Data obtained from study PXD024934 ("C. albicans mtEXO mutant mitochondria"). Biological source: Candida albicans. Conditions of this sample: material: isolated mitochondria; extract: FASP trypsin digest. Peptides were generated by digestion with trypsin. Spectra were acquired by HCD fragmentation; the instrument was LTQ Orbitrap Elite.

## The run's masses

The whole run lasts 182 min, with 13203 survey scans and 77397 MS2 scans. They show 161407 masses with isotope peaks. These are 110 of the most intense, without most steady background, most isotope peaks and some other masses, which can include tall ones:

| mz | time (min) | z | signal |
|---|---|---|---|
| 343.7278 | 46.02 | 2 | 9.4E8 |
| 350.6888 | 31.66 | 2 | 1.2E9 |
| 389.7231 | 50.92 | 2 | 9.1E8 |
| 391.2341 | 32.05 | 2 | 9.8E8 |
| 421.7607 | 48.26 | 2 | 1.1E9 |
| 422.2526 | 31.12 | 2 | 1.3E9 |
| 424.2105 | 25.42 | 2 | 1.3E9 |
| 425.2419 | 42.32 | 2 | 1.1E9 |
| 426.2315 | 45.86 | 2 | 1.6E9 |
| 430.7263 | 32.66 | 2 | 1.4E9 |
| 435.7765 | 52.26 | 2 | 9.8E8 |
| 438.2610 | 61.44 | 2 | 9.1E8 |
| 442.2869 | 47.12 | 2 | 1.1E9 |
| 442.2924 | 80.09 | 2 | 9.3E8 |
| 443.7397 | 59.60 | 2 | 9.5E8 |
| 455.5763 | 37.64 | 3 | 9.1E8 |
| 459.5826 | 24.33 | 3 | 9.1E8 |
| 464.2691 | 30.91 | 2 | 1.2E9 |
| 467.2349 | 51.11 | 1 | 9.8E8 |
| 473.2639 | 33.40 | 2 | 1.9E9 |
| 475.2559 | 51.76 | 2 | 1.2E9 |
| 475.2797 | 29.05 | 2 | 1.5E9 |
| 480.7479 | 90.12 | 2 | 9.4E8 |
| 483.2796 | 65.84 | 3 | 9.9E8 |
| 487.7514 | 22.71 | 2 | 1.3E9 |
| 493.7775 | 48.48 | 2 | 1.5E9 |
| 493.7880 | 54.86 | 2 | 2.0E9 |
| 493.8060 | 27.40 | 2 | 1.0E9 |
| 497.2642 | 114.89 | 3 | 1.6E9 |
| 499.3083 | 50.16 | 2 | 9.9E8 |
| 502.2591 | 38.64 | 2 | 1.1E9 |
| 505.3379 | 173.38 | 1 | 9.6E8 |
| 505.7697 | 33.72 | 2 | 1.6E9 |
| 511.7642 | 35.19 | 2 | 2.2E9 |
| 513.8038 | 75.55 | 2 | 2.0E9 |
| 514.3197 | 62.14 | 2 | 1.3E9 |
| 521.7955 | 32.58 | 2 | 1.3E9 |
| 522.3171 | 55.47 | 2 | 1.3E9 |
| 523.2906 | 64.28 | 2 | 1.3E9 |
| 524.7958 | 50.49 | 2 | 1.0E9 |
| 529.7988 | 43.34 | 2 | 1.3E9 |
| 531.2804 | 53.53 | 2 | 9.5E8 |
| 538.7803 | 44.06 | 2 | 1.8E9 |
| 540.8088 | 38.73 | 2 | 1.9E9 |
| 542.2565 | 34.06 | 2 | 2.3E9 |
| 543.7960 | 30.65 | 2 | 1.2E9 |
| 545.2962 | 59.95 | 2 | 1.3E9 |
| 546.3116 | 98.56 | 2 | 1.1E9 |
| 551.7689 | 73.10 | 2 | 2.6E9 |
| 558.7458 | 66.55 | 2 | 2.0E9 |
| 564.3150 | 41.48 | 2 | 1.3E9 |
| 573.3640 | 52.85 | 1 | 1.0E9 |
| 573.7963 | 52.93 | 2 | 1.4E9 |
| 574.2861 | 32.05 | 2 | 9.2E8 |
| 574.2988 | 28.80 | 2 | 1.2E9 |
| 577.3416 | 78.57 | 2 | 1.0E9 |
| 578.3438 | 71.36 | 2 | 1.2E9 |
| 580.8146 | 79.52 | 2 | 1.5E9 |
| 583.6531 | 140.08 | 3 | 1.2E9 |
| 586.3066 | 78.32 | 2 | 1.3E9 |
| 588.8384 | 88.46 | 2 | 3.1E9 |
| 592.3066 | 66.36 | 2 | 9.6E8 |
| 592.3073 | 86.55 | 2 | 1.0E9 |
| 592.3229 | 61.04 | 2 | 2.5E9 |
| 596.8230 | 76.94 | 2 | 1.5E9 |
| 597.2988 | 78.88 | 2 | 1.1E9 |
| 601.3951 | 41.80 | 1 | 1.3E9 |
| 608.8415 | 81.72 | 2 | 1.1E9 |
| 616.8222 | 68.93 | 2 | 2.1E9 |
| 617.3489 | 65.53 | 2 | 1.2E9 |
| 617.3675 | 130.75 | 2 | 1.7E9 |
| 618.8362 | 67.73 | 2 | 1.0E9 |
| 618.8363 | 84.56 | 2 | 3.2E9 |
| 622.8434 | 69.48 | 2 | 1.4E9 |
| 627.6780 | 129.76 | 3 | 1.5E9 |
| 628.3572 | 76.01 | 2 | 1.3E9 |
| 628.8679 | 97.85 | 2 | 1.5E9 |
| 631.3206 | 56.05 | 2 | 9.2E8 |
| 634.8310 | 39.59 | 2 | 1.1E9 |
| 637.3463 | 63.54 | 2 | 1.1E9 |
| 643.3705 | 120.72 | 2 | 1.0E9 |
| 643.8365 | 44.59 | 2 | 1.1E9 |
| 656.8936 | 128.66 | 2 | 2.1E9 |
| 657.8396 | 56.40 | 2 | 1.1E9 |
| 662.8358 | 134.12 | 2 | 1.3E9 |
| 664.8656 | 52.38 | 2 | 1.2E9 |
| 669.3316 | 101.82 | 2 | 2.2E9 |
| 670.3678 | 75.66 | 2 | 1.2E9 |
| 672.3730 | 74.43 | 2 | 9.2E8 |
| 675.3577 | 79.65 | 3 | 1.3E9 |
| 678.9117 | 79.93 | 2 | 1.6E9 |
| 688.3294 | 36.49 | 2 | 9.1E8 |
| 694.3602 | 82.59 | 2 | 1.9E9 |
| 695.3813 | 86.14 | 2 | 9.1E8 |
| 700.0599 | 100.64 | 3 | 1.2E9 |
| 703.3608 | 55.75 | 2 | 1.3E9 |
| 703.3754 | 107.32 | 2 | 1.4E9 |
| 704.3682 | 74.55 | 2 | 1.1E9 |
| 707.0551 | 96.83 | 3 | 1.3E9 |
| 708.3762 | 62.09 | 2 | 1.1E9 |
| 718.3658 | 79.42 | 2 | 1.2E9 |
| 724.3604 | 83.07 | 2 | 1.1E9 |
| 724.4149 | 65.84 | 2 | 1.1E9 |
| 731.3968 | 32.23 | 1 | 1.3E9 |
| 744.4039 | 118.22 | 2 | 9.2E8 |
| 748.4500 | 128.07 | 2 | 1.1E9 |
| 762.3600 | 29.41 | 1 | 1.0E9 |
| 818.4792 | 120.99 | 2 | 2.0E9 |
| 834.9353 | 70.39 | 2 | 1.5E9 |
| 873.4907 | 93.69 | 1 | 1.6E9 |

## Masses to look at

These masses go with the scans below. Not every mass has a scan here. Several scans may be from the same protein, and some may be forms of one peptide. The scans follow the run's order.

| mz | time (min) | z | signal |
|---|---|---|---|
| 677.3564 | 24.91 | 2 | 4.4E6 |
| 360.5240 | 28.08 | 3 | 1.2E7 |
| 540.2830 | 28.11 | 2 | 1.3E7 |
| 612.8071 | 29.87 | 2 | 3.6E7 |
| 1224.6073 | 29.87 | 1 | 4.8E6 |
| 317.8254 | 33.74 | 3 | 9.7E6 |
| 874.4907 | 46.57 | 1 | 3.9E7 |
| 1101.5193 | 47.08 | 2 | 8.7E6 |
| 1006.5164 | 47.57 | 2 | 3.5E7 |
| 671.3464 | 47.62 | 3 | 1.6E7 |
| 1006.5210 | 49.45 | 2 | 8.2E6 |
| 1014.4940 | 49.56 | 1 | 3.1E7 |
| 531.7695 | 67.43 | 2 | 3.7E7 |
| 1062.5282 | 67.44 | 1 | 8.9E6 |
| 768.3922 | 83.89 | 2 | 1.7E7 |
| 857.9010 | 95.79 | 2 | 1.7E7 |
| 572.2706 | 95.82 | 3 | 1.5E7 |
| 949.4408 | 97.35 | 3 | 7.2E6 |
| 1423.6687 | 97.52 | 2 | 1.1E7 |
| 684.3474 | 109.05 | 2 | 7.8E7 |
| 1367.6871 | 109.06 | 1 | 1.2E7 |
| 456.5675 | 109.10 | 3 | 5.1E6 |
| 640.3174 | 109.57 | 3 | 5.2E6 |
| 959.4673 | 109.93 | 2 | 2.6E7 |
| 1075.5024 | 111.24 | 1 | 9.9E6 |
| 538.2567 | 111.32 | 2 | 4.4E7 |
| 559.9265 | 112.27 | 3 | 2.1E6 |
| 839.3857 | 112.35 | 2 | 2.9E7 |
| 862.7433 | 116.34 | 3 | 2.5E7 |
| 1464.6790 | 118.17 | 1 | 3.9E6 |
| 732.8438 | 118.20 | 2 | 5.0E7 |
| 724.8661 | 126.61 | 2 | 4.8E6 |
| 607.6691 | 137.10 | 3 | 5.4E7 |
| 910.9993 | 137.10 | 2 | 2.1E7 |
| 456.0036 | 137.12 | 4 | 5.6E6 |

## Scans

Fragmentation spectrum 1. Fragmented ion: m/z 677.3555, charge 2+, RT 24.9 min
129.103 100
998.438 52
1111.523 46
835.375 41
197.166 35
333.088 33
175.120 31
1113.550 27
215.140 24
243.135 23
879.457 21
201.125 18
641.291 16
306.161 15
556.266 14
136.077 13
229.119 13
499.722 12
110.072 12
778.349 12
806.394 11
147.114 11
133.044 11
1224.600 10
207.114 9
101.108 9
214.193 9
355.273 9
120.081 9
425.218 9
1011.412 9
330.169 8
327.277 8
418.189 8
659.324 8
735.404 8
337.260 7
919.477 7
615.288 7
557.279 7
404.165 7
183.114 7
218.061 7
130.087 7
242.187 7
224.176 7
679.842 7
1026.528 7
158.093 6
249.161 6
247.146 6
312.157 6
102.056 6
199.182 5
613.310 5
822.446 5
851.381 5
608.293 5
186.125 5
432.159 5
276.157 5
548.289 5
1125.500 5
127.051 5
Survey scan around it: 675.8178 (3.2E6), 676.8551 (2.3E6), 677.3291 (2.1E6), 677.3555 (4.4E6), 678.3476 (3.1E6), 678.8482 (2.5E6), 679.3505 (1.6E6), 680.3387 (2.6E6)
Match: KIIYGHSESYR as its M+1 isotope, probability 0.99
Protein: Glycolipid 2-alpha-mannosyltransferase 1 (MNT1, Q00310)
Ions assigned: y(8) at 998.44 | y(9) at 1111.52 | y(7) at 835.38 | y(1) at 175.12 | y(5) at 641.29 | y(9) 2+ at 556.27 | Y immonium at 136.08 | y(8) 2+ at 499.72 | H immonium at 110.07 | y(6) at 778.35 | y(10) at 1224.60 | a(1) at 101.11 | a(2) at 214.19 | b(3) at 355.27 | y(3) at 425.22 | a(3) at 327.28 | y(7) 2+ at 418.19 | b(3)-H2O at 337.26 | b(2) at 242.19 | b(2)-H2O at 224.18 | y(1)-NH3 at 158.09 | E immonium at 102.06

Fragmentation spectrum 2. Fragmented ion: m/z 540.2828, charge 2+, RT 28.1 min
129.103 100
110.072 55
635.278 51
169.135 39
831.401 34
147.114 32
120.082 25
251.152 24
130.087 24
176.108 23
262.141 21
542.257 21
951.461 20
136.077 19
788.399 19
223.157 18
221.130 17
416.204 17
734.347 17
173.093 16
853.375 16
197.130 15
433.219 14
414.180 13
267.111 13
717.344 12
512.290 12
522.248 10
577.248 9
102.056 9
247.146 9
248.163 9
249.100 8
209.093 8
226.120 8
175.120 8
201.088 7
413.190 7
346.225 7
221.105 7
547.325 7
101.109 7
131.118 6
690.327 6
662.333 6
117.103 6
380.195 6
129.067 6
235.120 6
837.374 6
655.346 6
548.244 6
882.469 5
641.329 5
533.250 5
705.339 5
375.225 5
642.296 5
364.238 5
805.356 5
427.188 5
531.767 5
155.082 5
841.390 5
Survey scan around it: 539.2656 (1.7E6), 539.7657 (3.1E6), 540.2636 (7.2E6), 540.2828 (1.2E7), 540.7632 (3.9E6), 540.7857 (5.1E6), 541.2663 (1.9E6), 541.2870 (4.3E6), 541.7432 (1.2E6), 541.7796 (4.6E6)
Match: KYFEHLDK, probability 0.99
Protein: Glycolipid 2-alpha-mannosyltransferase 1 (MNT1, Q00310)
Ions assigned: y(1)-H2O at 129.10 | H immonium at 110.07 | y(1) at 147.11 | F immonium at 120.08 | y(1)-NH3 at 130.09 | y(2) at 262.14 | y(7) at 951.46 | Y immonium at 136.08 | y(6) at 788.40 | int. FEH at 414.18 | y(4) at 512.29 | int. YFEH at 577.25 | E immonium at 102.06 | a(1) at 101.11 | int. EHL at 380.20 | y(5) at 641.33 | b(5) at 705.34 | y(3) at 375.23 | precursor-NH3 2+ at 531.77

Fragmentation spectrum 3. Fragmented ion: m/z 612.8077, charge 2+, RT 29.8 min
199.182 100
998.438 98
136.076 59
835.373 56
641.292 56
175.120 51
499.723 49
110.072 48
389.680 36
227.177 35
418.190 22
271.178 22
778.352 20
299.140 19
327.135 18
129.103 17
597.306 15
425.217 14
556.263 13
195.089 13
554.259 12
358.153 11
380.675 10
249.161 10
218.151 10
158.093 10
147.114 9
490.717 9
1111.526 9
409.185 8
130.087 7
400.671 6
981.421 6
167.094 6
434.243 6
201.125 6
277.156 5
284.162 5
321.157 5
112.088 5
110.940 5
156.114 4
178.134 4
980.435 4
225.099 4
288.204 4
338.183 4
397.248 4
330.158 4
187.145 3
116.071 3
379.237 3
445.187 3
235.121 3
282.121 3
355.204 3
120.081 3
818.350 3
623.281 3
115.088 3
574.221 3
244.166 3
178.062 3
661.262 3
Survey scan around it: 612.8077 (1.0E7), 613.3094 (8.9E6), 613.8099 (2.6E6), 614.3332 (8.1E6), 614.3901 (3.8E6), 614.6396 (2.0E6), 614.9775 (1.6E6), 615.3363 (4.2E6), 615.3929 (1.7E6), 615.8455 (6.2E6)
Match: IIYGHSESYR, probability 0.99
Protein: Glycolipid 2-alpha-mannosyltransferase 1 (MNT1, Q00310)
Ions assigned: a(2) at 199.18 | y(8) at 998.44 | Y immonium at 136.08 | y(7) at 835.37 | y(5) at 641.29 | y(1) at 175.12 | y(8) 2+ at 499.72 | H immonium at 110.07 | y(6) 2+ at 389.68 | b(2) at 227.18 | y(7) 2+ at 418.19 | y(6) at 778.35 | y(3) at 425.22 | y(9) 2+ at 556.26 | int. GH at 195.09 | y(4) at 554.26 | int. YGH at 358.15 | y(6)-H2O 2+ at 380.68 | int. IY-CO at 249.16 | y(1)-NH3 at 158.09 | y(8)-H2O 2+ at 490.72 | y(9) at 1111.53 | y(7)-H2O 2+ at 409.19 | int. GH-CO at 167.09 | int. IY at 277.16 | y(2)-NH3 at 321.16 | R-NH3 immonium at 112.09 | y(8)-H2O at 980.44 | int. HS at 225.10 | y(2) at 338.18 | int. YGHS at 445.19 | int. GHS at 282.12 | y(7)-NH3 at 818.35 | y(5)-H2O at 623.28

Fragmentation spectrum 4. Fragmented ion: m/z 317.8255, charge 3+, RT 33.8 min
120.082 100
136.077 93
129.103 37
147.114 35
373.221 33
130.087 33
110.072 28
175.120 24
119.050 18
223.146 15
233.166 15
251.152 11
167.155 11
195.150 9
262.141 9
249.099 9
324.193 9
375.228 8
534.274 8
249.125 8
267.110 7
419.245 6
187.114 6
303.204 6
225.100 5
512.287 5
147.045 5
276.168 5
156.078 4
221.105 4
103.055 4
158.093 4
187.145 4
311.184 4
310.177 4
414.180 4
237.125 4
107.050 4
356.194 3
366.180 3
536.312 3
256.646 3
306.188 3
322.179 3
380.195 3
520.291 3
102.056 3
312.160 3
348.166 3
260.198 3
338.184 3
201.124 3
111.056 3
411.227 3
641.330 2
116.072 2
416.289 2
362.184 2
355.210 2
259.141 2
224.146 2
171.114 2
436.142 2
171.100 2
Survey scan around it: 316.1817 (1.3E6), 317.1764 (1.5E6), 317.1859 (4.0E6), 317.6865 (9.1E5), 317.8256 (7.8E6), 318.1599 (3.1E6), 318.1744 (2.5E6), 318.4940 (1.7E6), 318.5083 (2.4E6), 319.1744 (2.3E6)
Compared with scan 2, this peptide measures about 128.10 Da lighter. The peaks in common include that scan's y(1), y(2), y(3), y(4) and y(5).
Match: YFEHLDK, probability 0.99
Protein: Glycolipid 2-alpha-mannosyltransferase 1 (MNT1, Q00310)
Ions assigned: F immonium at 120.08 | Y immonium at 136.08 | y(1)-H2O at 129.10 | y(1) at 147.11 | y(1)-NH3 at 130.09 | H immonium at 110.07 | int. HL at 251.15 | y(2) at 262.14 | int. EH-H2O at 249.10 | y(3) at 375.23 | int. EH at 267.11 | y(4) at 512.29 | int. FEH at 414.18 | int. HLD at 366.18 | y(4) 2+ at 256.65 | int. EHL at 380.20 | E immonium at 102.06 | y(5)-H2O 2+ at 312.16 | y(5) at 641.33 | int. EHL-H2O at 362.18

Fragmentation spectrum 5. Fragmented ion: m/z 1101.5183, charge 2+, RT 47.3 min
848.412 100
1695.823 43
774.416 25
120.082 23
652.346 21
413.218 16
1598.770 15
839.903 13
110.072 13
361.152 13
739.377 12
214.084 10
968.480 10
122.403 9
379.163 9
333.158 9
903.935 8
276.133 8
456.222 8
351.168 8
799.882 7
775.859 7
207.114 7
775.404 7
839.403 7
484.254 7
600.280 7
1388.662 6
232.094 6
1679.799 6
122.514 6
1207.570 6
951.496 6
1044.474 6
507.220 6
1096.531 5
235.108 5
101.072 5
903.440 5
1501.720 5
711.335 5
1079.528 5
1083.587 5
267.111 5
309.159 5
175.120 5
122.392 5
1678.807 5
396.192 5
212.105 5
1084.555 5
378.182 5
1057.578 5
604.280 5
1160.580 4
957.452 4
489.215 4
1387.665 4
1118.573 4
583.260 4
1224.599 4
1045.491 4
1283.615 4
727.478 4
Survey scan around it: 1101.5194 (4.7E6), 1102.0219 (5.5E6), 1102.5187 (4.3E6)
Match: GSSFQPPNYQQTQSPAAHEK, probability 0.99
Protein: Glycolipid 2-alpha-mannosyltransferase 1 (MNT1, Q00310)
Ions assigned: y(15) 2+ at 848.41 | y(15) at 1695.82 | F immonium at 120.08 | y(6) at 652.35 | y(3) at 413.22 | y(14) at 1598.77 | y(15)-NH3 2+ at 839.90 | H immonium at 110.07 | b(4)-H2O at 361.15 | y(7) at 739.38 | b(3)-H2O at 214.08 | y(9) at 968.48 | b(4) at 379.16 | y(16)-NH3 2+ at 903.94 | a(4) at 351.17 | y(14) 2+ at 799.88 | int. SF-CO at 207.11 | y(15)-H2O 2+ at 839.40 | y(4) at 484.25 | int. PPNYQ at 600.28 | y(12) isotope at 1388.66 | b(3) at 232.09 | y(15)-NH3 isotope at 1679.80 | y(11)-NH3 at 1207.57 | b(5) at 507.22 | y(10) at 1096.53 | int. SF at 235.11 | Q immonium at 101.07 | y(16)-H2O 2+ at 903.44 | y(13) at 1501.72 | y(10)-NH3 at 1079.53 | int. HE at 267.11 | int. PPN at 309.16 | y(15)-NH3 at 1678.81 | y(3)-NH3 at 396.19 | int. PN at 212.11 | b(6) at 604.28 | b(5)-H2O at 489.22 | y(12) at 1387.67 | y(11) at 1224.60

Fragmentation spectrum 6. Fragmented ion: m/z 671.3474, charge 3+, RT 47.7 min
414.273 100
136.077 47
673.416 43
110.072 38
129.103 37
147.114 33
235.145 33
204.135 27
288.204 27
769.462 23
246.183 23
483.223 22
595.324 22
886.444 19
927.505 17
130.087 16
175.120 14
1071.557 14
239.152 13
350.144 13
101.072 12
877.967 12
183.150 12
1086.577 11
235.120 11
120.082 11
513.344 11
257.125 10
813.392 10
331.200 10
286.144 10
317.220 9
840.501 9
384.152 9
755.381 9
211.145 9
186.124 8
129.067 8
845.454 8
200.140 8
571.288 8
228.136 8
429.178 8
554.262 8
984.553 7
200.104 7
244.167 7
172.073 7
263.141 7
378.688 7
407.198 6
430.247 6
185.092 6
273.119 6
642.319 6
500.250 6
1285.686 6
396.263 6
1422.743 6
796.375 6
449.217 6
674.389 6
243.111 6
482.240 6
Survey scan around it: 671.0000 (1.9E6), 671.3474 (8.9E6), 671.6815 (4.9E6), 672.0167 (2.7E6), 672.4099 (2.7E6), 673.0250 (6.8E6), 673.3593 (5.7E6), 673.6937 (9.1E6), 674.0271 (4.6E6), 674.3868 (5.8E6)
Match: QTGNVAAGGGAGSGSAGAQVPLGK, probability 0.99
Protein: Glycolipid 2-alpha-mannosyltransferase 1 (MNT1, Q00310)
Ions assigned: y(4) at 414.27 | y(1)-H2O at 129.10 | y(1) at 147.11 | y(2) at 204.14 | y(8) at 769.46 | b(5)-NH3 at 483.22 | y(1)-NH3 at 130.09 | a(1) at 101.07 | y(5) at 513.34 | int. GAQ at 257.13 | b(10) at 813.39 | y(3) at 317.22 | y(9) at 840.50 | b(4)-NH3 at 384.15 | y(2)-H2O at 186.12 | b(6) at 571.29 | b(6)-NH3 at 554.26 | y(11) at 984.55 | int. AAG at 200.10 | int. GGG at 172.07 | int. TGN at 273.12 | b(7) at 642.32 | b(5) at 500.25 | y(4)-H2O at 396.26 | int. AGGG at 243.11 | b(5)-H2O at 482.24

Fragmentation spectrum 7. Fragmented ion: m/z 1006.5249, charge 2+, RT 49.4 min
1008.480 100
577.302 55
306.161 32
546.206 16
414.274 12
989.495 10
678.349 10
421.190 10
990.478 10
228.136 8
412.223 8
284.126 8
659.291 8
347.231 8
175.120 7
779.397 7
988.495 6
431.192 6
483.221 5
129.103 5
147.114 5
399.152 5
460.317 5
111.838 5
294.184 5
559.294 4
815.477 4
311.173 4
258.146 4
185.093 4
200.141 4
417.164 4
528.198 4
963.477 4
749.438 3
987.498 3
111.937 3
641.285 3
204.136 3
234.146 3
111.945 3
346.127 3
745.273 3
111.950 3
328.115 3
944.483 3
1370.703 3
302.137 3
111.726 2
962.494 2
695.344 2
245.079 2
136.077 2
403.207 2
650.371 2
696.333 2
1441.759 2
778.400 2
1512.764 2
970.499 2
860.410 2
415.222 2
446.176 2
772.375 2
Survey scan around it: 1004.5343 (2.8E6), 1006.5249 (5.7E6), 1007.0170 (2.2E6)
The same neutral mass as scan 6, at another charge, but 2 min later. The peaks in common include that scan's y(1), y(2) and y(4).
Match: QTGNVAAGGGAGSGSAGAQVPLGK, probability 0.90
Protein: Glycolipid 2-alpha-mannosyltransferase 1 (MNT1, Q00310)
Ions assigned: y(4) at 414.27 | b(5)-NH3 at 483.22 | y(1)-H2O at 129.10 | y(1) at 147.11 | y(2) at 204.14 | y(17) at 1370.70 | y(18) at 1441.76 | y(19) at 1512.76

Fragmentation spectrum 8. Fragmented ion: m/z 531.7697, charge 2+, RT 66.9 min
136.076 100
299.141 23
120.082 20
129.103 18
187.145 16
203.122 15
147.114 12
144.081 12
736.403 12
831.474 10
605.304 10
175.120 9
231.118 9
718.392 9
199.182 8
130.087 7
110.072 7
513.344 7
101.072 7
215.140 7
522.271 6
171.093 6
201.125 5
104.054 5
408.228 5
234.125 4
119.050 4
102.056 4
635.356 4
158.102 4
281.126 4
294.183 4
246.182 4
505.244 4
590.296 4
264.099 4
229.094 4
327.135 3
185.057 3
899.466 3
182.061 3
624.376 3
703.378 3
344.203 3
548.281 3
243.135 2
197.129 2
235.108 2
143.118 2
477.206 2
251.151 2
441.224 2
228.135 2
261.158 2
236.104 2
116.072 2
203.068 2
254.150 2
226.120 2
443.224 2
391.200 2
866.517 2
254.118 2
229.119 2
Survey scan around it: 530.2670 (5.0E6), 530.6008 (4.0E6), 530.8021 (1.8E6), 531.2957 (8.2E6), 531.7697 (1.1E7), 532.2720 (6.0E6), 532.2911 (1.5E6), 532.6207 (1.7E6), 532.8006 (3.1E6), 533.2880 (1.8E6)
Match: YYTLNNFK, probability 0.99
Protein: Glycolipid 2-alpha-mannosyltransferase 1 (MNT1, Q00310)
Ions assigned: Y immonium at 136.08 | a(2) at 299.14 | F immonium at 120.08 | y(1)-H2O at 129.10 | int. TL-CO at 187.15 | y(1) at 147.11 | y(6) at 736.40 | y(6)-H2O at 718.39 | y(1)-NH3 at 130.09 | int. TL at 215.14 | y(4) at 522.27 | y(3) at 408.23 | y(5) at 635.36 | y(2) at 294.18 | y(4)-NH3 at 505.24 | int. NN at 229.09 | b(2) at 327.14 | y(7) at 899.47 | int. TL-H2O at 197.13 | int. LN at 228.14 | int. TLNN at 443.22 | y(3)-NH3 at 391.20

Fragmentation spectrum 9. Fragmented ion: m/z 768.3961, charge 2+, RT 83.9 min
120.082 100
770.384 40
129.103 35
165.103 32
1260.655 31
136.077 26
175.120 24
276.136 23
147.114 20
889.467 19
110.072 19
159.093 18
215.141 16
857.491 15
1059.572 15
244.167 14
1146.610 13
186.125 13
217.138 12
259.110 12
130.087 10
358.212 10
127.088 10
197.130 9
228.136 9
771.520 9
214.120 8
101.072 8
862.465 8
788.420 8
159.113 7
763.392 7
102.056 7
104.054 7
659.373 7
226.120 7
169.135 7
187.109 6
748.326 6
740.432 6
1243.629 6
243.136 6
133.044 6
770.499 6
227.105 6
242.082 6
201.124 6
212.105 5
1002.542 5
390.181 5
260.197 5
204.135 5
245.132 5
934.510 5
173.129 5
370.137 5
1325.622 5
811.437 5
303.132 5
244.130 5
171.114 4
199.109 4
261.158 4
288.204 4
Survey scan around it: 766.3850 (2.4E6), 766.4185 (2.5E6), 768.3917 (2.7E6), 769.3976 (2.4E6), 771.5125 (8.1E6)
Match: FQNSGLTEEELLR, probability 0.99
Protein: Negative cofactor 2 transcription regulator complex subunit (NCB2, Q5A0I6)
Ions assigned: F immonium at 120.08 | y(11) at 1260.66 | y(1) at 175.12 | b(2) at 276.14 | y(7) at 889.47 | y(9) at 1059.57 | y(10) at 1146.61 | b(2)-NH3 at 259.11 | Q immonium at 101.07 | y(6) at 788.42 | E immonium at 102.06 | y(5) at 659.37 | y(11)-NH3 at 1243.63 | y(8) at 1002.54 | b(3) at 390.18 | y(2) at 288.20

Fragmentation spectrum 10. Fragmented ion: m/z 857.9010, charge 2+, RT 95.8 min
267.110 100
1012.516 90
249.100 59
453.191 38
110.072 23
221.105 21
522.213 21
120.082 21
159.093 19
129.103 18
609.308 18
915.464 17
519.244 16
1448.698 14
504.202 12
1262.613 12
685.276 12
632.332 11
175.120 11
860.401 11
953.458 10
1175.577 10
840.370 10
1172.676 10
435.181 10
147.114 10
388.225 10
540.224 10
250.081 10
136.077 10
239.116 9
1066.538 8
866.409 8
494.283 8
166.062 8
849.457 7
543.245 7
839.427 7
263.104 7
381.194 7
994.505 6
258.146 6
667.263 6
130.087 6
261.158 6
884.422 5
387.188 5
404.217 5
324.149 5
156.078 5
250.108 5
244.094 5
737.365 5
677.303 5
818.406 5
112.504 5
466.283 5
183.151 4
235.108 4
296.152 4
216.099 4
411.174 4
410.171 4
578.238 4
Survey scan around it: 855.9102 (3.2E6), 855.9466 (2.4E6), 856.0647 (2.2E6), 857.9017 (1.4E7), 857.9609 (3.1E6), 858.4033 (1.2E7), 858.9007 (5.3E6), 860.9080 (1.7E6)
Match: EHWSYPPWIDQEK, probability 0.99
Protein: Glycolipid 2-alpha-mannosyltransferase 1 (MNT1, Q00310)
Ions assigned: b(2) at 267.11 | y(8) at 1012.52 | b(2)-H2O at 249.10 | b(3) at 453.19 | H immonium at 110.07 | b(4)-H2O at 522.21 | W immonium at 159.09 | y(1)-H2O at 129.10 | int. PPWID at 609.31 | y(7) at 915.46 | y(4) at 519.24 | y(11) at 1448.70 | y(10) at 1262.61 | b(5)-H2O at 685.28 | y(5) at 632.33 | y(9) at 1175.58 | b(3)-H2O at 435.18 | y(1) at 147.11 | b(4) at 540.22 | Y immonium at 136.08 | a(2) at 239.12 | int. PPWI at 494.28 | int. PPW at 381.19 | y(8)-H2O at 994.51 | y(2)-H2O at 258.15 | y(1)-NH3 at 130.09 | y(3)-NH3 at 387.19 | y(3) at 404.22 | int. HW at 324.15 | int. DQ at 244.09 | int. PPWIDQ at 737.37 | y(6) at 818.41 | int. HW-CO at 296.15 | int. DQ-CO at 216.10

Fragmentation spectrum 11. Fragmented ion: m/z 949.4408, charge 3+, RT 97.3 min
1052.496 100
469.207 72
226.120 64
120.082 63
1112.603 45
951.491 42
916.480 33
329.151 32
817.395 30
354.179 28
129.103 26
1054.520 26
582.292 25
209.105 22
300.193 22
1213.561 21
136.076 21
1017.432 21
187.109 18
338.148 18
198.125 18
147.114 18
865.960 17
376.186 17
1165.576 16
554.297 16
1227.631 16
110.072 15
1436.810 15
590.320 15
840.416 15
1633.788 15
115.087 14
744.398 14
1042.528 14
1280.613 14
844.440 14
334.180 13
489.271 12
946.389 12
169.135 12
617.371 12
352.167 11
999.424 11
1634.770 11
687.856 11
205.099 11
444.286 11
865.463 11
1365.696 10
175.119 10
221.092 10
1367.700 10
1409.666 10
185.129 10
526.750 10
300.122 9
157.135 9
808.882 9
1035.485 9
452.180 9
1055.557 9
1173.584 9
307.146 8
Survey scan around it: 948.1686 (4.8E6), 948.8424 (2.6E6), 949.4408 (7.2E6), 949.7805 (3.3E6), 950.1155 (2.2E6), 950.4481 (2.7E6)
Match: AIMGAGEGGSDAPVPQQDIPDSYTLNDK, probability 0.90
Protein: Glycolipid 2-alpha-mannosyltransferase 1 (MNT1, Q00310)
Ions assigned: y(9) at 1052.50 | int. PQQD at 469.21 | y(14) 2+ at 817.40 | int. PQQ at 354.18 | y(1)-H2O at 129.10 | int. PQQDI at 582.29 | b(14) at 1213.56 | Y immonium at 136.08 | b(12) at 1017.43 | y(1) at 147.11 | y(3) at 376.19 | y(10) at 1165.58 | y(5) at 590.32 | y(7) at 840.42 | y(14) at 1633.79 | y(11) at 1280.61 | y(4) at 489.27 | b(11) at 946.39 | b(12)-H2O at 999.42 | b(2) at 185.13 | y(9) 2+ at 526.75 | int. PDS at 300.12 | a(2) at 157.14 | y(14)-NH3 2+ at 808.88 | y(9)-NH3 at 1035.49

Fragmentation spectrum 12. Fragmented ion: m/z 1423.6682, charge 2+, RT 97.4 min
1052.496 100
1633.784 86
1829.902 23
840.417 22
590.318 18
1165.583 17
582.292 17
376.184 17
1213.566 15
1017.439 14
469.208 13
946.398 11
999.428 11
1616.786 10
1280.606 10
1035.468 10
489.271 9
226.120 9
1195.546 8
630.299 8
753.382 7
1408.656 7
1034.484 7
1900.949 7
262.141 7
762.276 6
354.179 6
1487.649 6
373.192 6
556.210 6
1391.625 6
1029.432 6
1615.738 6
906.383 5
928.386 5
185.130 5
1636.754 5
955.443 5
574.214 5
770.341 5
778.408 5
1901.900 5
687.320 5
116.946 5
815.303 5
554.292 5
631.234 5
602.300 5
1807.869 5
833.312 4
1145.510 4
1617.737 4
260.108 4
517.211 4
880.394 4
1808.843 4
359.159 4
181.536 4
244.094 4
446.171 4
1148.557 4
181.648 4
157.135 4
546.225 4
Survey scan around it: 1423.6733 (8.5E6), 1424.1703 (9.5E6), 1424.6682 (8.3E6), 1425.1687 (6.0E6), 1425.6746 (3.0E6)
Same neutral mass as scan 11, at another charge and at about the same time. Shared peaks include scan 11's y(3), y(4), y(5), y(7), y(9), y(10), y(11) and y(14).
Match: AIMGAGEGGSDAPVPQQDIPDSYTLNDK, probability 0.99
Protein: Glycolipid 2-alpha-mannosyltransferase 1 (MNT1, Q00310)
Ions assigned: y(9) at 1052.50 | y(14) at 1633.78 | y(16) at 1829.90 | y(7) at 840.42 | y(5) at 590.32 | y(10) at 1165.58 | int. PQQDI at 582.29 | y(3) at 376.18 | b(14) at 1213.57 | b(12) at 1017.44 | int. PQQD at 469.21 | b(11) at 946.40 | b(12)-H2O at 999.43 | y(11) at 1280.61 | y(9)-NH3 at 1035.47 | y(4) at 489.27 | int. PQ at 226.12 | b(14)-H2O at 1195.55 | b(7) at 630.30 | y(6) at 753.38 | y(12) at 1408.66 | y(9)-H2O at 1034.48 | y(17) at 1900.95 | y(2) at 262.14 | int. PQQ at 354.18 | b(4) at 373.19 | b(11)-H2O at 928.39 | b(2) at 185.13 | y(8) at 955.44 | b(8) at 687.32 | a(7) at 602.30 | int. MGA at 260.11 | y(3)-NH3 at 359.16 | int. QD at 244.09 | y(10)-NH3 at 1148.56 | a(2) at 157.14

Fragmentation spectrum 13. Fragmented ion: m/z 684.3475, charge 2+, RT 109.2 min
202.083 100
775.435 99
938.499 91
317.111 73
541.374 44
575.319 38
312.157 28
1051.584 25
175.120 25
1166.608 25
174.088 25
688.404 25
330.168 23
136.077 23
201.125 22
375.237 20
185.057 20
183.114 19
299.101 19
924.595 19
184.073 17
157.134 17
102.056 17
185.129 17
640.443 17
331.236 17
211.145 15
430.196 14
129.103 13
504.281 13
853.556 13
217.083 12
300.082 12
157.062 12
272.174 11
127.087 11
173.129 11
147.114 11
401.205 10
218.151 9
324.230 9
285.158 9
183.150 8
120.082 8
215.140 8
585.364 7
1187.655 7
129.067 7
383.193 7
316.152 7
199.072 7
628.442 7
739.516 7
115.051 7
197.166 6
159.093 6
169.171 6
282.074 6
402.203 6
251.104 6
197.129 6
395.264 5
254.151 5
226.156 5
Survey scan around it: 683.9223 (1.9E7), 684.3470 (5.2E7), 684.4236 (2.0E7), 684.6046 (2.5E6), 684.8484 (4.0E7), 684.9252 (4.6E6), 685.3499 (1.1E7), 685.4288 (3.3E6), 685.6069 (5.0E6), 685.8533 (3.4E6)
Match: NSDLYSLAESIR, probability 0.99
Protein: Glycolipid 2-alpha-mannosyltransferase 1 (MNT1, Q00310)
Ions assigned: b(2) at 202.08 | y(7) at 775.44 | y(8) at 938.50 | b(3) at 317.11 | y(5) at 575.32 | y(9) at 1051.58 | y(1) at 175.12 | y(10) at 1166.61 | a(2) at 174.09 | y(6) at 688.40 | Y immonium at 136.08 | y(3) at 375.24 | b(2)-NH3 at 185.06 | b(3)-H2O at 299.10 | b(2)-H2O at 184.07 | int. LA-CO at 157.13 | E immonium at 102.06 | int. LA at 185.13 | b(4) at 430.20 | y(4) at 504.28 | int. ES at 217.08 | b(3)-NH3 at 300.08 | int. SLAE at 401.21 | int. SDL at 316.15 | int. ES-H2O at 199.07 | a(4) at 402.20 | int. YS at 251.10
Probably co-isolated: LSEIANVVPIIAK [z=2] - y(1) at 147.11 | b(2) at 201.13 | y(2) at 218.15 | b(3) at 330.17 | y(3) at 331.24 | y(5) at 541.37 | y(6) at 640.44 | y(7) at 739.52 | y(8) at 853.56 | y(9) at 924.60

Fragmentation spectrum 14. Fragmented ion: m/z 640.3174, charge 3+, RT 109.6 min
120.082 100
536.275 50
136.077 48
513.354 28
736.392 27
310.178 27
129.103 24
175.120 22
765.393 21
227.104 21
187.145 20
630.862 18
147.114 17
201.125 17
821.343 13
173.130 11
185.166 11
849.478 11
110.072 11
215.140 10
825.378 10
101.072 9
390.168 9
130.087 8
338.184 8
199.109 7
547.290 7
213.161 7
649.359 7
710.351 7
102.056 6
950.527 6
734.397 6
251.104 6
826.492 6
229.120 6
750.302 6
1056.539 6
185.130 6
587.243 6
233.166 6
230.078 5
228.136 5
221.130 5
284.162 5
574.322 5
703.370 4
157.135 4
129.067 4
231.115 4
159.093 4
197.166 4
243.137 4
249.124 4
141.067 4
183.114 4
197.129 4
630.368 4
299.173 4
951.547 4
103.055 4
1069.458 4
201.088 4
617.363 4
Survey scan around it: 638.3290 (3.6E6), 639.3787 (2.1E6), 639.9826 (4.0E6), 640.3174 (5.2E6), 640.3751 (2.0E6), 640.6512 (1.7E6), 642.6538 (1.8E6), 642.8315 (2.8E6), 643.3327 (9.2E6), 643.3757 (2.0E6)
Match: DNNKDYAFTISLPEYK as its M+1 isotope, probability 0.99
Protein: Glycolipid 2-alpha-mannosyltransferase 1 (MNT1, Q00310)
Ions assigned: F immonium at 120.08 | y(4) at 536.28 | Y immonium at 136.08 | y(6) at 736.39 | y(2) at 310.18 | y(1)-H2O at 129.10 | int. PE at 227.10 | int. TI-CO at 187.15 | y(1) at 147.11 | int. IS at 201.13 | b(7) at 821.34 | int. IS-CO at 173.13 | y(7) at 849.48 | int. TI at 215.14 | int. PEY at 390.17 | y(1)-NH3 at 130.09 | int. PE-CO at 199.11 | y(5) at 649.36 | E immonium at 102.06 | y(8) at 950.53 | b(6) at 750.30 | b(5) at 587.24 | b(2) at 230.08 | int. FT-CO at 221.13 | int. FT-H2O at 231.12 | int. FT at 249.12 | int. IS-H2O at 183.11 | int. TI-H2O at 197.13 | b(9) at 1069.46

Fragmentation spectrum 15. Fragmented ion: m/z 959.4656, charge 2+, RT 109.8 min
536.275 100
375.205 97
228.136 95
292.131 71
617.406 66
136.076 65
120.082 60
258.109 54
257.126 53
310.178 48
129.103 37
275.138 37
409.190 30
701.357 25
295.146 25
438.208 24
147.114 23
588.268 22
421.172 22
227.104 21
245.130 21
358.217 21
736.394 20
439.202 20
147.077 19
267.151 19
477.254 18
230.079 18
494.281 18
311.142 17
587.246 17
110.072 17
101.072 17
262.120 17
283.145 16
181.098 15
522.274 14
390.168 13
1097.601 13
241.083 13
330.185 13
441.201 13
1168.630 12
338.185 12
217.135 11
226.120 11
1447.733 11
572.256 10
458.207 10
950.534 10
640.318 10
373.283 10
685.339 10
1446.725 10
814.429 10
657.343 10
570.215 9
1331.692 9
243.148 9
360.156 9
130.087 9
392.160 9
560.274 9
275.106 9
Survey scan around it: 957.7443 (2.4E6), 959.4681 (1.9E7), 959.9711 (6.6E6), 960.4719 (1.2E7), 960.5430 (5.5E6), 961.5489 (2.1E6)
Match: DNNKDYAFTISLPEYK, probability 0.99
Protein: Glycolipid 2-alpha-mannosyltransferase 1 (MNT1, Q00310)
Ions assigned: y(4) at 536.28 | Y immonium at 136.08 | F immonium at 120.08 | y(2) at 310.18 | y(1)-H2O at 129.10 | y(1) at 147.11 | y(6) at 736.39 | b(2) at 230.08 | b(5) at 587.25 | int. PEY at 390.17 | y(9) at 1097.60 | y(10) at 1168.63 | y(12) isotope at 1447.73 | y(8) at 950.53 | y(12) at 1446.73 | y(11)-H2O 2+ at 657.34 | b(5)-NH3 at 570.22 | y(11) at 1331.69 | y(1)-NH3 at 130.09

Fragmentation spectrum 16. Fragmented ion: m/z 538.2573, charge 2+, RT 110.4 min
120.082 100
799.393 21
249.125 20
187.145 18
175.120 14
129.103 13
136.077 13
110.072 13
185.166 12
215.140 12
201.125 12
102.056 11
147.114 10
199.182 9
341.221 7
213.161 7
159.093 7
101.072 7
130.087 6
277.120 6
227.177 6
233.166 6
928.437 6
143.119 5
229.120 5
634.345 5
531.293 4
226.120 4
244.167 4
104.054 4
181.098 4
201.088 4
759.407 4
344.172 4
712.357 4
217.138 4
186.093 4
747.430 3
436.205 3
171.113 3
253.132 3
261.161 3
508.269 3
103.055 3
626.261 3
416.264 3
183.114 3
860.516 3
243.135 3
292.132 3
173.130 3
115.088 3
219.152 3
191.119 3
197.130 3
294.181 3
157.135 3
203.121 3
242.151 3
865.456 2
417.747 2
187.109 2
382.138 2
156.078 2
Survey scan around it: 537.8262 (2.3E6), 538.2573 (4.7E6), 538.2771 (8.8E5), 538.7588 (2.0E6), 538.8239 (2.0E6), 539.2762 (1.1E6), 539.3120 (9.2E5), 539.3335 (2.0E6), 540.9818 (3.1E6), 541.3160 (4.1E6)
Match: FESGFFWR, probability 0.99
Protein: Glycolipid 2-alpha-mannosyltransferase 1 (MNT1, Q00310) (or a close relative)
Ions assigned: F immonium at 120.08 | y(6) at 799.39 | a(2) at 249.13 | y(1) at 175.12 | E immonium at 102.06 | W immonium at 159.09 | b(2) at 277.12 | y(7) at 928.44 | y(2)-NH3 at 344.17 | y(5) at 712.36 | y(3) at 508.27 | int. SGF at 292.13

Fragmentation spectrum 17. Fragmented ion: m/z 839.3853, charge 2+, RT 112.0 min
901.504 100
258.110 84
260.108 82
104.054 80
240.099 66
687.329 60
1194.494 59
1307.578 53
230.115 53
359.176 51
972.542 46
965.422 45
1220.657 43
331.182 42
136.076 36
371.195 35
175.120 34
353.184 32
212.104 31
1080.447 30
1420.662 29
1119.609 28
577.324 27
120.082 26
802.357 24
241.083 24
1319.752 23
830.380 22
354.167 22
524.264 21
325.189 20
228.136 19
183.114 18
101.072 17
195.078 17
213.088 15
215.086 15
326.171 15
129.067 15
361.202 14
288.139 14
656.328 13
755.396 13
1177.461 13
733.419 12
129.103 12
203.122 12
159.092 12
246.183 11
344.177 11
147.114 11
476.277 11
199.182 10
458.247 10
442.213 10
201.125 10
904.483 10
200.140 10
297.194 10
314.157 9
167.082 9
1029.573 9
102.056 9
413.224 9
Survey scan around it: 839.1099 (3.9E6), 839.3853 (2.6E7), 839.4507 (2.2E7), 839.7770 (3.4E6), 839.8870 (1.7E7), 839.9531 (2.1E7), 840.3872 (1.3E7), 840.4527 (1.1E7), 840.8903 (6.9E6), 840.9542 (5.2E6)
Match: QEILNDYDYYWR, probability 0.99
Protein: Glycolipid 2-alpha-mannosyltransferase 1 (MNT1, Q00310)
Ions assigned: b(2) at 258.11 | b(2)-H2O at 240.10 | y(4) at 687.33 | y(8) at 1194.49 | y(9) at 1307.58 | a(2) at 230.12 | y(6) at 965.42 | Y immonium at 136.08 | b(3) at 371.20 | y(1) at 175.12 | b(3)-H2O at 353.18 | y(7) at 1080.45 | y(10) at 1420.66 | y(5) at 802.36 | b(2)-NH3 at 241.08 | precursor-H2O 2+ at 830.38 | b(3)-NH3 at 354.17 | y(3) at 524.26 | int. LN at 228.14 | a(1) at 101.07 | y(2) at 361.20 | y(8)-NH3 at 1177.46 | W immonium at 159.09 | y(2)-NH3 at 344.18 | int. LN-CO at 200.14 | E immonium at 102.06
Probably co-isolated: AGMVVTFAPAGVTTEVK [z=2] - b(2) at 129.07 | y(1) at 147.11 | y(2) at 246.18 | b(3) at 260.11 | b(4) at 359.18 | b(5) at 458.25 | y(4) at 476.28 | y(5) at 577.32 | y(7) at 733.42 | y(9) at 901.50 | y(10) at 972.54 | y(11) at 1119.61 | y(12) at 1220.66

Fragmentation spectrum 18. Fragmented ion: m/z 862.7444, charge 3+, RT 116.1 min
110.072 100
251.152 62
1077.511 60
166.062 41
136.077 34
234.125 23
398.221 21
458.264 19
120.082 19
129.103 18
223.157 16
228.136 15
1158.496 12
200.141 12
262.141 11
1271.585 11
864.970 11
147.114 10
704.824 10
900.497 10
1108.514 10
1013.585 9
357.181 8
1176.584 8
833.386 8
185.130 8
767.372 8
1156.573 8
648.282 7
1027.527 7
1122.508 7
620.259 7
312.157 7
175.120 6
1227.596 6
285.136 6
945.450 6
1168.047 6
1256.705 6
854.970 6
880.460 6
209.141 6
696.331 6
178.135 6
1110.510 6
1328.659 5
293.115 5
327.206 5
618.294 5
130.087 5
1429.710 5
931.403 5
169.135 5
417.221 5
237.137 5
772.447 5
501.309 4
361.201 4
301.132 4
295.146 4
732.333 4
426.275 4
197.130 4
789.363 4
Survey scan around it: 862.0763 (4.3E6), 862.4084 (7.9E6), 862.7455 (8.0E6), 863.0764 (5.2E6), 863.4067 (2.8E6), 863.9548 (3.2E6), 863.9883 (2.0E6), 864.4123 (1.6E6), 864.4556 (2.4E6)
Match: IHFFEDVGYYHVPFTNC[Carbamidomethyl]PVDK as its M+2 isotope, probability 0.99
Protein: Glycolipid 2-alpha-mannosyltransferase 1 (MNT1, Q00310)
Ions assigned: H immonium at 110.07 | b(2) at 251.15 | y(9) at 1077.51 | Y immonium at 136.08 | b(3) at 398.22 | y(4) at 458.26 | F immonium at 120.08 | y(1)-H2O at 129.10 | a(2) at 223.16 | y(2) at 262.14 | b(10) at 1271.59 | y(1) at 147.11 | b(11) 2+ at 704.82 | b(9) at 1108.51 | y(10) at 1176.58 | y(7) at 833.39 | int. PVD at 312.16 | int. HF at 285.14 | b(8) at 945.45 | int. HV-CO at 209.14 | y(5) at 618.29 | y(1)-NH3 at 130.09 | int. VP-CO at 169.14 | int. HV at 237.14 | int. YH at 301.13 | int. FF at 295.15 | y(6) at 732.33 | int. VP at 197.13 | b(6) at 789.36

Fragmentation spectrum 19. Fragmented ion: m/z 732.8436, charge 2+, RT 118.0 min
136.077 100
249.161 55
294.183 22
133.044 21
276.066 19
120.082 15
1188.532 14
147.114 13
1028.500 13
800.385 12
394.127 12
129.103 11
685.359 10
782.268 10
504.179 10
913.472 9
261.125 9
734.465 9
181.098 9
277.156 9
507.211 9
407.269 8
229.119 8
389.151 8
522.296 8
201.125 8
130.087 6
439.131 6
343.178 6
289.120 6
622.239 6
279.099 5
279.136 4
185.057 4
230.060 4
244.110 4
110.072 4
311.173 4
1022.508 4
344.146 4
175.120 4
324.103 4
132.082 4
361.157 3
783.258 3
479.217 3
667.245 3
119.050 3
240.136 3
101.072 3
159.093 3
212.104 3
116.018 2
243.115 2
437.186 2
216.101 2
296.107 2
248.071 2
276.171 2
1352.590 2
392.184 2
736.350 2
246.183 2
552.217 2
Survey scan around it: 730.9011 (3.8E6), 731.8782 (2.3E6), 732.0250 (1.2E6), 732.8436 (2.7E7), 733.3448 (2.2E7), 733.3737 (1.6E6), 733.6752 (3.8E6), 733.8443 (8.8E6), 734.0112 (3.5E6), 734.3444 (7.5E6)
Match: LYC[Carbamidomethyl]DIDYDIFK, probability 0.99
Protein: Glycolipid 2-alpha-mannosyltransferase 1 (MNT1, Q00310)
Ions assigned: Y immonium at 136.08 | a(2) at 249.16 | y(2) at 294.18 | C(cam) immonium at 133.04 | int. C[Carbamidomethyl]D at 276.07 | F immonium at 120.08 | y(9) at 1188.53 | y(1) at 147.11 | y(8) at 1028.50 | y(6) at 800.39 | int. DYD at 394.13 | y(1)-H2O at 129.10 | y(5) at 685.36 | int. C[Carbamidomethyl]DID at 504.18 | y(7) at 913.47 | b(2) at 277.16 | int. DIDY at 507.21 | y(3) at 407.27 | int. DI at 229.12 | int. C[Carbamidomethyl]DI at 389.15 | y(4) at 522.30 | int. DI-CO at 201.13 | y(1)-NH3 at 130.09 | int. YC[Carbamidomethyl]D at 439.13 | y(5) 2+ at 343.18 | int. DY at 279.10 | int. DID at 344.15 | int. YC[Carbamidomethyl] at 324.10 | b(3) at 437.19 | int. YC[Carbamidomethyl]-CO at 296.11 | int. C[Carbamidomethyl]D-CO at 248.07 | y(2)-H2O at 276.17 | y(6)-NH3 2+ at 392.18 | b(4) at 552.22

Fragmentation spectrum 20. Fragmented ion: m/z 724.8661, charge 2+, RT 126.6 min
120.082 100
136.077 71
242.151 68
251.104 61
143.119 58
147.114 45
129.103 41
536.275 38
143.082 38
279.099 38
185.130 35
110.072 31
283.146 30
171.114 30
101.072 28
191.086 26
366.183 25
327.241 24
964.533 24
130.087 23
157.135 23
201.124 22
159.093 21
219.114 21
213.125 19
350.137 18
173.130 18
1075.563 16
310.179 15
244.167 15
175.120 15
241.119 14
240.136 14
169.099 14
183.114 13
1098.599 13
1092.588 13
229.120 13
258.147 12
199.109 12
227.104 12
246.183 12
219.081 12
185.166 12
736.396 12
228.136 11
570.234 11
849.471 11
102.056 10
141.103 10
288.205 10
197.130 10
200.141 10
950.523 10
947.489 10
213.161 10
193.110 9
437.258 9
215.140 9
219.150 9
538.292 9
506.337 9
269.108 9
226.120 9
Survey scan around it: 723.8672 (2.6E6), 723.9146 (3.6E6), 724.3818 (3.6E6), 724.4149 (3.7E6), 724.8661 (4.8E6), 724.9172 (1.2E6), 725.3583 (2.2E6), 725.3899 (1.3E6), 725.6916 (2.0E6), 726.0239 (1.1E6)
Match: DYAFTISLPEYK as its M+2 isotope, probability 0.99
Protein: Glycolipid 2-alpha-mannosyltransferase 1 (MNT1, Q00310)
Ions assigned: F immonium at 120.08 | Y immonium at 136.08 | a(2) at 251.10 | y(1) at 147.11 | y(1)-H2O at 129.10 | y(4) at 536.28 | b(2) at 279.10 | y(1)-NH3 at 130.09 | b(3) at 350.14 | y(2) at 310.18 | y(6) at 736.40 | y(7) at 849.47 | E immonium at 102.06 | y(8) at 950.52

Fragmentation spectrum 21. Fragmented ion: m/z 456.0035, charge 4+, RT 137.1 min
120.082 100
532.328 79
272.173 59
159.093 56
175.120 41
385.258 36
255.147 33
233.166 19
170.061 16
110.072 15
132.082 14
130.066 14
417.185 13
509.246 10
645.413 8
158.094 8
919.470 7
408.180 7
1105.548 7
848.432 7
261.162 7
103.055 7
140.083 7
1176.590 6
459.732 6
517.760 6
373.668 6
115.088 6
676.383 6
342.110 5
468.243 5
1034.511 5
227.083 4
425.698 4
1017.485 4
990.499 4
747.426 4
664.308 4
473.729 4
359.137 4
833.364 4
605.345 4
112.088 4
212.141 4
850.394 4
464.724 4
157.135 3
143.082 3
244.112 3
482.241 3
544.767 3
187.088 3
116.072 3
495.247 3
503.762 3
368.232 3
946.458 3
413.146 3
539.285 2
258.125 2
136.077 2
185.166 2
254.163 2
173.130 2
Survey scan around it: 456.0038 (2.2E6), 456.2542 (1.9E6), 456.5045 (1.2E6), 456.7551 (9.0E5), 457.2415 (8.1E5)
Match: WGDAPVHSIAAALFLPR, probability 0.99
Protein: Glycolipid 2-alpha-mannosyltransferase 1 (MNT1, Q00310)
Ions assigned: F immonium at 120.08 | y(4) at 532.33 | y(2) at 272.17 | W immonium at 159.09 | y(1) at 175.12 | y(3) at 385.26 | y(2)-NH3 at 255.15 | int. LF-CO at 233.17 | H immonium at 110.07 | y(5) at 645.41 | y(1)-NH3 at 158.09 | b(11) at 1105.55 | int. LF at 261.16 | b(12) at 1176.59 | b(10) 2+ at 517.76 | int. AA-CO at 115.09 | b(10) at 1034.51 | b(8) 2+ at 425.70 | b(3) at 359.14 | int. PVHSIA at 605.35 | R-NH3 immonium at 112.09 | b(8) at 850.39 | int. AA at 143.08 | b(2) at 244.11 | b(9) 2+ at 482.24 | y(3)-NH3 at 368.23 | y(2)-H2O at 254.16

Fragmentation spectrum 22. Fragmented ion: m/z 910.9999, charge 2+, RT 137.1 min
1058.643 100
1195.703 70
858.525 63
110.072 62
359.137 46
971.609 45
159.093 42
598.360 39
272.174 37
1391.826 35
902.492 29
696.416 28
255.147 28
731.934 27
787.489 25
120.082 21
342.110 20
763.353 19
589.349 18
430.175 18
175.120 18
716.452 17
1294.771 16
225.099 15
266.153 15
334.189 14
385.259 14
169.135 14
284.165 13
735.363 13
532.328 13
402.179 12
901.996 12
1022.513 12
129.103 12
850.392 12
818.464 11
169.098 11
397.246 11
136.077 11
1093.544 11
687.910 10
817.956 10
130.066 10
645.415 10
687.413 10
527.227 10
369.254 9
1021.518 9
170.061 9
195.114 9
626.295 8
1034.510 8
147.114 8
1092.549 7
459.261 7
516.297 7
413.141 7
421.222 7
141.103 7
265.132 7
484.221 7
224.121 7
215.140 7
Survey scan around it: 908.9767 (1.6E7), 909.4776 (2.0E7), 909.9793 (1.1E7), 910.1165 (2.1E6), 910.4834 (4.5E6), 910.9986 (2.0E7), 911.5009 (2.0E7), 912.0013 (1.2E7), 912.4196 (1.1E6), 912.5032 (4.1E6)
The same neutral mass as scan 21, at another charge and at about the same time. Recurring here: scan 21's b(3), b(8), b(10), y(1), y(2), y(3), y(4) and y(5).
Match: WGDAPVHSIAAALFLPR, probability 0.99
Protein: Glycolipid 2-alpha-mannosyltransferase 1 (MNT1, Q00310)
Ions assigned: y(10) at 1058.64 | y(11) at 1195.70 | y(8) at 858.53 | H immonium at 110.07 | b(3) at 359.14 | y(9) at 971.61 | W immonium at 159.09 | y(11) 2+ at 598.36 | y(2) at 272.17 | y(13) at 1391.83 | precursor-NH3 2+ at 902.49 | y(13) 2+ at 696.42 | y(2)-NH3 at 255.15 | y(14) 2+ at 731.93 | y(7) at 787.49 | F immonium at 120.08 | b(7) at 763.35 | y(11)-H2O 2+ at 589.35 | b(4) at 430.18 | y(1) at 175.12 | y(6) at 716.45 | y(12) at 1294.77 | int. HS at 225.10 | int. PVH at 334.19 | y(3) at 385.26 | a(7) at 735.36 | y(4) at 532.33 | a(4) at 402.18 | precursor-H2O 2+ at 902.00 | b(8) at 850.39 | y(16) 2+ isotope at 818.46 | int. AP at 169.10 | y(13)-H2O 2+ isotope at 687.91 | y(16) 2+ at 817.96 | y(5) at 645.42 | y(13)-H2O 2+ at 687.41 | b(5) at 527.23 | b(6) at 626.30 | b(10) at 1034.51 | int. PVHS at 421.22 | int. AP-CO at 141.10

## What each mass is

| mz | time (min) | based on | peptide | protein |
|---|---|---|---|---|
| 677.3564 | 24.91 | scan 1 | KIIYGHSESYR as its M+1 isotope | MNT1 |
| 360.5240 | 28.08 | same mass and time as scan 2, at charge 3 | KYFEHLDK | MNT1 |
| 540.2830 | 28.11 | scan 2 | KYFEHLDK | MNT1 |
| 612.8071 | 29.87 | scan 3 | IIYGHSESYR | MNT1 |
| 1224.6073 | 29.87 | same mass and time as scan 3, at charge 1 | IIYGHSESYR | MNT1 |
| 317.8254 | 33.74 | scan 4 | YFEHLDK | MNT1 |
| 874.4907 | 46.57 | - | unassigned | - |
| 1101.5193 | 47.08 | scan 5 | GSSFQPPNYQQTQSPAAHEK | MNT1 |
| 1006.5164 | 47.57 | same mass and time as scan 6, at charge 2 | QTGNVAAGGGAGSGSAGAQVPLGK | MNT1 |
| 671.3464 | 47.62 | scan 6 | QTGNVAAGGGAGSGSAGAQVPLGK | MNT1 |
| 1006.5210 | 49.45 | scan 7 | QTGNVAAGGGAGSGSAGAQVPLGK | MNT1 |
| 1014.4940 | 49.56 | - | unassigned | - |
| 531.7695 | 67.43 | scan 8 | YYTLNNFK | MNT1 |
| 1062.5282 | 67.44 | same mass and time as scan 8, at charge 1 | YYTLNNFK | MNT1 |
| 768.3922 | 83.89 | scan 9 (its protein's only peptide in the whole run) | FQNSGLTEEELLR | NCB2 (rests on one peptide) |
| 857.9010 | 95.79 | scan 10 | EHWSYPPWIDQEK | MNT1 |
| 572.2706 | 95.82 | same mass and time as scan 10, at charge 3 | EHWSYPPWIDQEK | MNT1 |
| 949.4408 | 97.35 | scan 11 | AIMGAGEGGSDAPVPQQDIPDSYTLNDK | MNT1 |
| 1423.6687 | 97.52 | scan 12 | AIMGAGEGGSDAPVPQQDIPDSYTLNDK | MNT1 |
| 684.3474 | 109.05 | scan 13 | NSDLYSLAESIR | MNT1 |
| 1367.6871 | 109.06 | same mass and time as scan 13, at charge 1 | NSDLYSLAESIR | MNT1 |
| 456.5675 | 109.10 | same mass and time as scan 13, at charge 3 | NSDLYSLAESIR | MNT1 |
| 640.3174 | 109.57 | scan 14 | DNNKDYAFTISLPEYK as its M+1 isotope | MNT1 |
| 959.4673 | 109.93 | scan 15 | DNNKDYAFTISLPEYK | MNT1 |
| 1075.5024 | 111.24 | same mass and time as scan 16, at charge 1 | FESGFFWR | MNT1 (or a close relative) |
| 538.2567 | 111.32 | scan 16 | FESGFFWR | MNT1 (or a close relative) |
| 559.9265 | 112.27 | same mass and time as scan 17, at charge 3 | QEILNDYDYYWR | MNT1 |
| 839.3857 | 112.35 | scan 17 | QEILNDYDYYWR | MNT1 |
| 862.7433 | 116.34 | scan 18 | IHFFEDVGYYHVPFTNC[Carbamidomethyl]PVDK as its M+2 isotope | MNT1 |
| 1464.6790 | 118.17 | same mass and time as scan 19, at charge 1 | LYC[Carbamidomethyl]DIDYDIFK | MNT1 |
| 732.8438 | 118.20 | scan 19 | LYC[Carbamidomethyl]DIDYDIFK | MNT1 |
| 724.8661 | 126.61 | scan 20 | DYAFTISLPEYK as its M+2 isotope | MNT1 |
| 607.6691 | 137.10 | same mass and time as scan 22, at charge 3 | WGDAPVHSIAAALFLPR | MNT1 |
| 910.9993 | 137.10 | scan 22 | WGDAPVHSIAAALFLPR | MNT1 |
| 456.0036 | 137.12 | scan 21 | WGDAPVHSIAAALFLPR | MNT1 |

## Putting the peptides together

- Scans 1, 2, 3, 4, 5, 6, 7, 8, 10, 11, 12, 13, 14, 15, 16, 17, 18, 19, 20, 21 and 22: 17 peptides of Glycolipid 2-alpha-mannosyltransferase 1 (MNT1, Q00310). These scans cover residues 30-73, 81-108, 119-130, 176-188, 200-210, 215-234, 241-251, 255-270, 332-339, 348-364, 367-387 and 414-421 of its 431 residues. 1 of the peptides could also come from a close relative.